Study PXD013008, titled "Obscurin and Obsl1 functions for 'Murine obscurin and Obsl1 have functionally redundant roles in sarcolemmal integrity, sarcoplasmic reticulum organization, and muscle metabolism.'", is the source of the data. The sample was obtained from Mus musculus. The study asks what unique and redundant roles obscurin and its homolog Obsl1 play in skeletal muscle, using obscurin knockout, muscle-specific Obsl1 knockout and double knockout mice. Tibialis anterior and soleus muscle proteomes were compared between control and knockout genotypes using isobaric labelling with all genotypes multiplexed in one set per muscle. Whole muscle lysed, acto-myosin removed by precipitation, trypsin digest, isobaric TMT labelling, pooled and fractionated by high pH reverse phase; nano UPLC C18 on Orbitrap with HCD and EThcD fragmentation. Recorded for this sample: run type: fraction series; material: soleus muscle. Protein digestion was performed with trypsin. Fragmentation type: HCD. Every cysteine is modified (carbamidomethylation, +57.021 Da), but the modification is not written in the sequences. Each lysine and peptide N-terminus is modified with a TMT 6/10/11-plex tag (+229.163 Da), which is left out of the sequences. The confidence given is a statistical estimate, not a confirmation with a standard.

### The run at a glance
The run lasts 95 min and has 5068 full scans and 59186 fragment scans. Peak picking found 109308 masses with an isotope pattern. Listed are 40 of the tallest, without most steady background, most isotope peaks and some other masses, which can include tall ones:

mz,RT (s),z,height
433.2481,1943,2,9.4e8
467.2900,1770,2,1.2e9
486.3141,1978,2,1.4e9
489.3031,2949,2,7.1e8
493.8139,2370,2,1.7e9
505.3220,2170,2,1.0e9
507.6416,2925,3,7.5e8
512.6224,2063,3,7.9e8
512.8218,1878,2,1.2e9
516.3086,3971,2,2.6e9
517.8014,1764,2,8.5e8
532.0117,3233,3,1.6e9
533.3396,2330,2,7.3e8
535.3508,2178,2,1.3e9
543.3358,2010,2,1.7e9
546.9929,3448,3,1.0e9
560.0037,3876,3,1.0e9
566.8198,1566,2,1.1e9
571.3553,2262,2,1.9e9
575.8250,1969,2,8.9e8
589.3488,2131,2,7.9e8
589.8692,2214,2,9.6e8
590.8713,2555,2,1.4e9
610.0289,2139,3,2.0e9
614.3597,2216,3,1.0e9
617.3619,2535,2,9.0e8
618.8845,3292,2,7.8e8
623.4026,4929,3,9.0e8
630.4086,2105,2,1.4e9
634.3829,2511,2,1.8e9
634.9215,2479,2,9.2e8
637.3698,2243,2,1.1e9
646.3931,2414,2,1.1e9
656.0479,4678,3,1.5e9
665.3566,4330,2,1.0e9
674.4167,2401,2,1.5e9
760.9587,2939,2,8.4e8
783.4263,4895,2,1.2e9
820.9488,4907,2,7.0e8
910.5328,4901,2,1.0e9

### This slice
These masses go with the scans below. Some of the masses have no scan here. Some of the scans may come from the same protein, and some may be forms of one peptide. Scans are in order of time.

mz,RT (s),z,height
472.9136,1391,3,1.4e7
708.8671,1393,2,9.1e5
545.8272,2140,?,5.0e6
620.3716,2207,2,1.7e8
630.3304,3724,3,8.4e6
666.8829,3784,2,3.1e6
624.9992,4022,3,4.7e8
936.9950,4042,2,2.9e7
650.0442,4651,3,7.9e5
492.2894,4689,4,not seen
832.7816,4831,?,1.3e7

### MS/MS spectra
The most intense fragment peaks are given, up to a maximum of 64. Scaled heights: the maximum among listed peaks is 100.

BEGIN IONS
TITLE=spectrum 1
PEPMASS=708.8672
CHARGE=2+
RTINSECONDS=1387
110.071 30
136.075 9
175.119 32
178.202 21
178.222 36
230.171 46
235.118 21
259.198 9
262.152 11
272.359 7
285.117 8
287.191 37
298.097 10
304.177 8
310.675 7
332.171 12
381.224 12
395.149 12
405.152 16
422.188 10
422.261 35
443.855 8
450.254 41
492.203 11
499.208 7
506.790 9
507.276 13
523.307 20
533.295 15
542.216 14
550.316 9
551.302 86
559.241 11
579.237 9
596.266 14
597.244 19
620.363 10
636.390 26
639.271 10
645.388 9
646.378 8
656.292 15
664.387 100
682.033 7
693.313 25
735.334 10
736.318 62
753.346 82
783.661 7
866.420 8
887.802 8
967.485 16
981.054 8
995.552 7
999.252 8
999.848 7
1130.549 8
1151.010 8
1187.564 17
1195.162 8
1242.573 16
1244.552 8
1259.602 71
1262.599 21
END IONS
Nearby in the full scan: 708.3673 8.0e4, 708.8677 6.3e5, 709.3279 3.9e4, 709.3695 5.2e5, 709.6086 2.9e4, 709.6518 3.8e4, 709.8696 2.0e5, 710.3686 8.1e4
Ions assigned:
| m/z | ion |
|---|---|
| 664.387 | b4+ |
| 551.302 | b3+ |
| 753.346 | y6+ |
| 736.318 | y6-NH3+ |
| 230.171 | intact tag |
| 450.254 | b2+ |
| 287.191 | b1+ |
| 422.261 | a2+ |
| 175.119 | y1+ |
| 110.071 | imm. H |
| 636.390 | a4+ |
| 235.118 | int. PH |
| 523.307 | a3+ |
| 405.152 | y3-NH3+ |
| 967.485 | y8+ |
| 533.295 | b3-H2O+ |
| 656.292 | y5+ |
| 542.216 | y4-NH3+ |
| 332.171 | int. PPH |
| 395.149 | int. PHC |
| 559.241 | y4+ |
| 492.203 | int. PPHC |
| 262.152 | y2+ |
| 298.097 | int. HC |
| 639.271 | y5-NH3+ |
| 735.334 | y6-H2O+ |
| 579.237 | int. PPHCS |
| 136.075 | imm. Y |
| 259.198 | a1+ |
| 646.378 | b4-H2O+ |
| 1130.549 | y9+ |
| 995.552 | b7+ |
Peptide: GYTLPPHCSR
Confidence: 99%
Also possible: nothing close

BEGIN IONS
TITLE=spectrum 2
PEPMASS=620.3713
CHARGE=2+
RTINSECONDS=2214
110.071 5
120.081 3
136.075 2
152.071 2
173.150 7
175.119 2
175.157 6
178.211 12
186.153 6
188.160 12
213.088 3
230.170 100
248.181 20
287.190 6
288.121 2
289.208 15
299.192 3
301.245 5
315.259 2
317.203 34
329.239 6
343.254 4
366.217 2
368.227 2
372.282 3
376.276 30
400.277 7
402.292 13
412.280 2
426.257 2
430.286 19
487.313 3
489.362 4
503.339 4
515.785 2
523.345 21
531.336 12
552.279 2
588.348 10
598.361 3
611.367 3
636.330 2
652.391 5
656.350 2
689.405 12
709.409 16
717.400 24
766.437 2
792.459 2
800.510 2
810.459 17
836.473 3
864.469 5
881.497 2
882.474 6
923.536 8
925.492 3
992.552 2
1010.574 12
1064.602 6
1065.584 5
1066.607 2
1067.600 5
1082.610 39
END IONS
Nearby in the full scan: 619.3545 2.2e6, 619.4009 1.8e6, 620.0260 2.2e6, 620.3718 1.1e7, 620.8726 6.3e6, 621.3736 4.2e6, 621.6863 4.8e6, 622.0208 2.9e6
Ions assigned:
| m/z | ion |
|---|---|
| 230.170 | intact tag |
| 317.203 | b1+ |
| 376.276 | y1+ |
| 717.400 | b5+ |
| 523.345 | y2+ |
| 430.286 | b2+ |
| 810.459 | y5+ |
| 709.409 | y4+ |
| 289.208 | a1+ |
| 402.292 | a2+ |
| 689.405 | a5+ |
| 531.336 | b3+ |
| 588.348 | b4+ |
| 923.536 | y6+ |
| 864.469 | b6+ |
| 652.391 | y3+ |
| 503.339 | a3+ |
| 836.473 | a6+ |
| 611.367 | precursor-H2O++ |
| 120.081 | imm. F |
| 288.121 | int. TGE |
| 412.280 | b2-H2O+ |
Peptide: SLTGEFK
Confidence: 99%
Also possible: nothing close

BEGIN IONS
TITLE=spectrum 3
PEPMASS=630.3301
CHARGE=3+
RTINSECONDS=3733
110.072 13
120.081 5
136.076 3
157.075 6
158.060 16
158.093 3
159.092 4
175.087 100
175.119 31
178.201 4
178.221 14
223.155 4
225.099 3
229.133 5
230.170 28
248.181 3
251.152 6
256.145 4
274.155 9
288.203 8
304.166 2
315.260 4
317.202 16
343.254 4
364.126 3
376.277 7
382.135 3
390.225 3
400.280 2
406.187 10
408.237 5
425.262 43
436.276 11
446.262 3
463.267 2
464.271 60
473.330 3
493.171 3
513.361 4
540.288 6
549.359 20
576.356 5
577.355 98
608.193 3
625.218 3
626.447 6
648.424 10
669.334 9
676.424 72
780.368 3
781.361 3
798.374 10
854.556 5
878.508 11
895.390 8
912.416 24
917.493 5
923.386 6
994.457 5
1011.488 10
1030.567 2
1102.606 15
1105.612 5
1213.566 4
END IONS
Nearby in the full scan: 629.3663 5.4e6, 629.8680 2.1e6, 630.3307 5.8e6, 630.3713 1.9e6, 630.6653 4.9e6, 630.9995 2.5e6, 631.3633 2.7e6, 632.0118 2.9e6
Ions assigned:
| m/z | ion |
|---|---|
| 577.355 | b3+ |
| 676.424 | b4+ |
| 464.271 | b2+ |
| 425.262 | y3+ |
| 175.119 | y1+ |
| 230.170 | intact tag |
| 912.416 | y7+ |
| 549.359 | a3+ |
| 317.202 | b1+ |
| 110.072 | imm. H |
| 878.508 | b5+ |
| 436.276 | a2+ |
| 648.424 | a4+ |
| 1011.488 | y8+ |
| 798.374 | y6+ |
| 669.334 | y5+ |
| 895.390 | y7-NH3+ |
| 288.203 | y2+ |
| 540.288 | y4+ |
| 251.152 | int. HL |
| 408.237 | y3-NH3+ |
| 120.081 | imm. F |
| 994.457 | y8-NH3+ |
| 223.155 | int. HL-CO |
| 1213.566 | y9+ |
| 159.092 | imm. W |
| 446.262 | b2-H2O+ |
| 780.368 | y6-H2O+ |
| 158.093 | y1-NH3+ |
| 382.135 | int. EDH |
| 364.126 | int. EDH-H2O |
Peptide: SFLVW[Oxidation]VNEEDHLR
Confidence: 90%
Also possible: nothing close

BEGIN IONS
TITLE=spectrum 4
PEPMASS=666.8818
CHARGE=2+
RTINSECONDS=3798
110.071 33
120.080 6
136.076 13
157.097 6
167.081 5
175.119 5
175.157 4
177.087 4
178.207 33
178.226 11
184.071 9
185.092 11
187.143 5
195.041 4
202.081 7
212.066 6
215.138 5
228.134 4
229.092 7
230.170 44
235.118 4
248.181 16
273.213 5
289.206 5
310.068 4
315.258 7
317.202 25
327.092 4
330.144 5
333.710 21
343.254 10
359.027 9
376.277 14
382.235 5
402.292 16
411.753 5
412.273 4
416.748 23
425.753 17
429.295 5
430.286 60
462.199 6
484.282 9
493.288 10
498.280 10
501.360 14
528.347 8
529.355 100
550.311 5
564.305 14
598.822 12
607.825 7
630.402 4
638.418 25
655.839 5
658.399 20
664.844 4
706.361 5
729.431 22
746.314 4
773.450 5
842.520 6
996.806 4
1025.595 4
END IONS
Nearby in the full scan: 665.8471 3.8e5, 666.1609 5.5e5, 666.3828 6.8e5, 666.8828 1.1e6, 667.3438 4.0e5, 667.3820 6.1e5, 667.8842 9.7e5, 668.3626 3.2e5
Ions assigned:
| m/z | ion |
|---|---|
| 529.355 | b3+ |
| 430.286 | b2+ |
| 230.170 | intact tag |
| 729.431 | b5+ |
| 658.399 | b4+ |
| 402.292 | a2+ |
| 501.360 | a3+ |
| 343.254 | b1+ |
| 315.258 | a1+ |
| 842.520 | b6+ |
| 177.087 | y2+ |
| 630.402 | a4+ |
| 412.273 | b2-H2O+ |
Peptide: LSVEALNSLTG
Confidence: 99%
Also possible: nothing close

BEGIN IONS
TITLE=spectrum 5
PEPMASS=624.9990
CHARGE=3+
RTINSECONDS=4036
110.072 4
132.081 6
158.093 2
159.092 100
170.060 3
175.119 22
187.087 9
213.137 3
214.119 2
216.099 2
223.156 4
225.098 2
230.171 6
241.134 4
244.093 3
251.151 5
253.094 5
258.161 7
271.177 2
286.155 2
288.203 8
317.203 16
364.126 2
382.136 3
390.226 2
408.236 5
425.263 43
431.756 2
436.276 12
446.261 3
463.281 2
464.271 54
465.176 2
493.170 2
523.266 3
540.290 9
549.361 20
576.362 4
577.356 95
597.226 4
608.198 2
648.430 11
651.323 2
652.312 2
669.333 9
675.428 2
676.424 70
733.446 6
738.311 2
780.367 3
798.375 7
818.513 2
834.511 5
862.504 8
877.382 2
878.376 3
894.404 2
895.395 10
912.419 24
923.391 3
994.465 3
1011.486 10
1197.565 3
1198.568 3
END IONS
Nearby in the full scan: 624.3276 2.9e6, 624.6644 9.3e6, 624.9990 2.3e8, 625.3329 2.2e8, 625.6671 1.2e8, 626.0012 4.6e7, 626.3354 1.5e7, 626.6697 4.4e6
Against scan 3, this peptide measures about 15.99 Da lighter. The peaks in common include scan 3's y1+, y2+, y3+, y4+, y5+, y6+, y7+ and y8+. Shifted by that mass: that scan's b5+ to 862.504, y9+ to 1197.565.
Ions assigned:
| m/z | ion |
|---|---|
| 159.092 | imm. W |
| 577.356 | b3+ |
| 676.424 | b4+ |
| 464.271 | b2+ |
| 425.263 | y3+ |
| 912.419 | y7+ |
| 175.119 | y1+ |
| 549.361 | a3+ |
| 317.203 | b1+ |
| 436.276 | a2+ |
| 648.430 | a4+ |
| 895.395 | y7-NH3+ |
| 1011.486 | y8+ |
| 669.333 | y5+ |
| 540.290 | y4+ |
| 862.504 | b5+ |
| 288.203 | y2+ |
| 798.375 | y6+ |
| 258.161 | int. VW-CO |
| 230.171 | intact tag |
| 408.236 | y3-NH3+ |
| 251.151 | int. HL |
| 253.094 | int. DH |
| 834.511 | a5+ |
| 110.072 | imm. H |
| 223.156 | int. HL-CO |
| 446.261 | b2-H2O+ |
| 780.367 | y6-H2O+ |
| 1198.568 | y9+ isotope |
| 213.137 | y3++ |
| 244.093 | int. NE |
| 382.136 | int. EDH |
| 994.465 | y8-NH3+ |
| 1197.565 | y9+ |
| 523.266 | y4-NH3+ |
| 364.126 | int. EDH-H2O |
| 651.323 | y5-H2O+ |
| 225.098 | int. DH-CO |
| 286.155 | int. VW |
| 894.404 | y7-H2O+ |
| 158.093 | y1-NH3+ |
| 652.312 | y5-NH3+ |
| 271.177 | y2-NH3+ |
| 216.099 | int. NE-CO |
| 214.119 | int. VN |
Peptide: SFLVWVNEEDHLR
Confidence: 99%
Also possible: nothing close

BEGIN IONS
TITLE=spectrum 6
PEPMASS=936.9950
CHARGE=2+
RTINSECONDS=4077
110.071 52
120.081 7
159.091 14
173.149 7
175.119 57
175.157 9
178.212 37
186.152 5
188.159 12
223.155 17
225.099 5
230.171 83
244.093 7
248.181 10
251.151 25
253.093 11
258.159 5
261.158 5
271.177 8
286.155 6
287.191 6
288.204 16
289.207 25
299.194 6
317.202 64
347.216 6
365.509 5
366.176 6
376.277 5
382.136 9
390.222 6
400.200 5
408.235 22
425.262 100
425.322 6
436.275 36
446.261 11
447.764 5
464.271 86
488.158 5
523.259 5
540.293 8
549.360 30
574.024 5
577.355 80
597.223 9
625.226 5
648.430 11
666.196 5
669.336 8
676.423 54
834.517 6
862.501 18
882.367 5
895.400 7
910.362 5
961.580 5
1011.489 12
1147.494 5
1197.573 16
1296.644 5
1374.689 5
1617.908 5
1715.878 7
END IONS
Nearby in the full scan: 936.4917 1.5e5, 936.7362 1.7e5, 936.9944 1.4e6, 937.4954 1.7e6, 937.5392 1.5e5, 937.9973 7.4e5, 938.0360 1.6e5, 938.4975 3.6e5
The same neutral mass as scan 5, in a different charge state. Recurring here: scan 5's b5+, y1+, y2+, y3+, y4+, y5+, y8+ and y9+.
Ions assigned:
| m/z | ion |
|---|---|
| 425.262 | y3+ |
| 464.271 | b2+ |
| 230.171 | intact tag |
| 577.355 | b3+ |
| 317.202 | b1+ |
| 175.119 | y1+ |
| 676.423 | b4+ |
| 110.071 | imm. H |
| 436.275 | a2+ |
| 549.360 | a3+ |
| 289.207 | a1+ |
| 251.151 | int. HL |
| 408.235 | y3-NH3+ |
| 862.501 | b5+ |
| 223.155 | int. HL-CO |
| 288.204 | y2+ |
| 1197.573 | y9+ |
| 159.091 | imm. W |
| 1011.489 | y8+ |
| 648.430 | a4+ |
| 253.093 | int. DH |
| 446.261 | b2-H2O+ |
| 382.136 | int. EDH |
| 271.177 | y2-NH3+ |
| 540.293 | y4+ |
| 669.336 | y5+ |
| 244.093 | int. NE |
| 120.081 | imm. F |
| 895.400 | y7-NH3+ |
| 366.176 | int. DHL |
| 286.155 | int. VW |
| 523.259 | y4-NH3+ |
| 261.158 | int. FL |
| 225.099 | int. DH-CO |
| 1296.644 | y10+ |
| 400.200 | int. WVN |
| 258.159 | int. VW-CO |
| 961.580 | b6+ |
Peptide: SFLVWVNEEDHLR
Confidence: 99%
Also possible: nothing close

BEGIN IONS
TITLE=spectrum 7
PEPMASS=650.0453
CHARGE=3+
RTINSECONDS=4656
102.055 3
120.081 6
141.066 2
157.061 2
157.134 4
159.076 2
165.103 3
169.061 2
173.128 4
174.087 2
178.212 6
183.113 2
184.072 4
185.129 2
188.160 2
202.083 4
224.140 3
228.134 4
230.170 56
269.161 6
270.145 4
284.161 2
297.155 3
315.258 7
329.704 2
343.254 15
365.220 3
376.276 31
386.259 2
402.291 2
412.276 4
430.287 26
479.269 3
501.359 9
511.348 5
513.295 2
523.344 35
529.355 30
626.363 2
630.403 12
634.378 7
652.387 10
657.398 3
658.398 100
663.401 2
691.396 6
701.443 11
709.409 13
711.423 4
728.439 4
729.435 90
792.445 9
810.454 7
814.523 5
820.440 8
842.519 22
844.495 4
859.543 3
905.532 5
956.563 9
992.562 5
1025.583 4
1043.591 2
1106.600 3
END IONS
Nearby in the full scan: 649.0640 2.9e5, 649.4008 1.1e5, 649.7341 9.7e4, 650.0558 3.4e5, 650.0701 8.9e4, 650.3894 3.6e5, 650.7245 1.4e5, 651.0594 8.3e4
Against scan 4, the neutral mass is about 615.37 Da heavier. Recurring here: scan 4's b1+, b2+, b3+, b4+, b5+ and b6+. Shifted by that mass: scan 4's y2+ to 792.445 (y5+ here).
Ions assigned:
| m/z | ion |
|---|---|
| 658.398 | b4+ |
| 729.435 | b5+ |
| 230.170 | intact tag |
| 523.344 | y2+ |
| 376.276 | y1+ |
| 529.355 | b3+ |
| 430.287 | b2+ |
| 842.519 | b6+ |
| 343.254 | b1+ |
| 709.409 | y4+ |
| 630.403 | a4+ |
| 701.443 | a5+ |
| 652.387 | y3+ |
| 501.359 | a3+ |
| 956.563 | b7+ |
| 792.445 | y5+ |
| 634.378 | y3-H2O+ |
| 315.258 | a1+ |
| 120.081 | imm. F |
| 691.396 | y4-H2O+ |
| 905.532 | y6+ |
| 992.562 | y7+ |
| 814.523 | a6+ |
| 511.348 | b3-H2O+ |
| 711.423 | b5-H2O+ |
| 1025.583 | b8-H2O+ |
| 202.083 | int. NS |
| 228.134 | int. LN |
| 184.072 | int. NS-H2O |
| 412.276 | b2-H2O+ |
| 157.134 | int. AL-CO |
| 102.055 | imm. E |
| 1106.600 | y8+ |
| 185.129 | int. AL |
| 1043.591 | b8+ |
| 284.161 | int. SLT[Dehydrated] |
| 141.066 | int. T[Dehydrated]G |
| 402.291 | a2+ |
| 174.087 | int. NS-CO |
Peptide: LSVEALNSLT[Dehydrated]GEFK
Confidence: 65%
Also possible: LSVEALNS[Dehydrated]LTGEFK (prob. 15%)
The site of the modification is ambiguous.

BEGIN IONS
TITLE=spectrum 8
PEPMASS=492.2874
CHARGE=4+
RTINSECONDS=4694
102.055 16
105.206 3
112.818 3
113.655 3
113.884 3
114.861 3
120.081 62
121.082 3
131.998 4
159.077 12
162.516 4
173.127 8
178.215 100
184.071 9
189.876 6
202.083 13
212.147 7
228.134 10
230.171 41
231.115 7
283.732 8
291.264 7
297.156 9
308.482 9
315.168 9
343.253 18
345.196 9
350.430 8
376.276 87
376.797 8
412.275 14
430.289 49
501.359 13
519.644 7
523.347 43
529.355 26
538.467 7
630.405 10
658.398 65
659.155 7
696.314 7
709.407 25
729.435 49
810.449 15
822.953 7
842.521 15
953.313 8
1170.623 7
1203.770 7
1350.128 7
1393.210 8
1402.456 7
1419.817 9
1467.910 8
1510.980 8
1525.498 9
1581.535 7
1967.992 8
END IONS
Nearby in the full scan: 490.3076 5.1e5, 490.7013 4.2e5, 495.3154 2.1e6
Relative to scan 4, this peptide measures about 633.37 Da heavier. Recurring here: that scan's b1+, b2+, b3+, b4+, b5+ and b6+. Moved by the same mass: scan 4's y2+ to 810.449 (y5+ here).
Ions assigned:
| m/z | ion |
|---|---|
| 376.276 | y1+ |
| 658.398 | b4+ |
| 120.081 | imm. F |
| 430.289 | b2+ |
| 729.435 | b5+ |
| 523.347 | y2+ |
| 230.171 | intact tag |
| 529.355 | b3+ |
| 709.407 | y4+ |
| 343.253 | b1+ |
| 102.055 | imm. E |
| 810.449 | y5+ |
| 842.521 | b6+ |
| 412.275 | b2-H2O+ |
| 501.359 | a3+ |
| 202.083 | int. NS |
| 159.077 | int. TG |
| 228.134 | int. LN |
| 630.405 | a4+ |
| 184.071 | int. NS-H2O |
| 315.168 | int. LNS |
| 297.156 | int. LNS-H2O |
Peptide: LSVEALNSLTGEFK
Confidence: 99%
Also possible: nothing close

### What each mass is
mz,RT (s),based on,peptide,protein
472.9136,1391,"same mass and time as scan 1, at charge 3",GYTLPPHCSR,Ckm
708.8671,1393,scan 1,GYTLPPHCSR,Ckm
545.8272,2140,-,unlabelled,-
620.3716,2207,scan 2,SLTGEFK,Ckm
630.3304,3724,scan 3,SFLVW[Oxidation]VNEEDHLR,Ckm
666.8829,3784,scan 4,LSVEALNSLTG,Ckm
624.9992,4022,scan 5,SFLVWVNEEDHLR,Ckm
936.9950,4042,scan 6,SFLVWVNEEDHLR,Ckm
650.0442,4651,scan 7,LSVEALNSLT[Dehydrated]GEFK (uncertain),"Ckm, if the peptide is right"
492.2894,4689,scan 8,LSVEALNSLTGEFK,Ckm
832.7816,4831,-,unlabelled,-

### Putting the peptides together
- Scans 1, 2, 3, 4, 5, 6 and 8: 5 peptides of Creatine kinase M-type (Ckm, P07310). These scans cover residues 139-148, 157-170 and 224-236 of its 381 residues. Scan 7 may belong here too.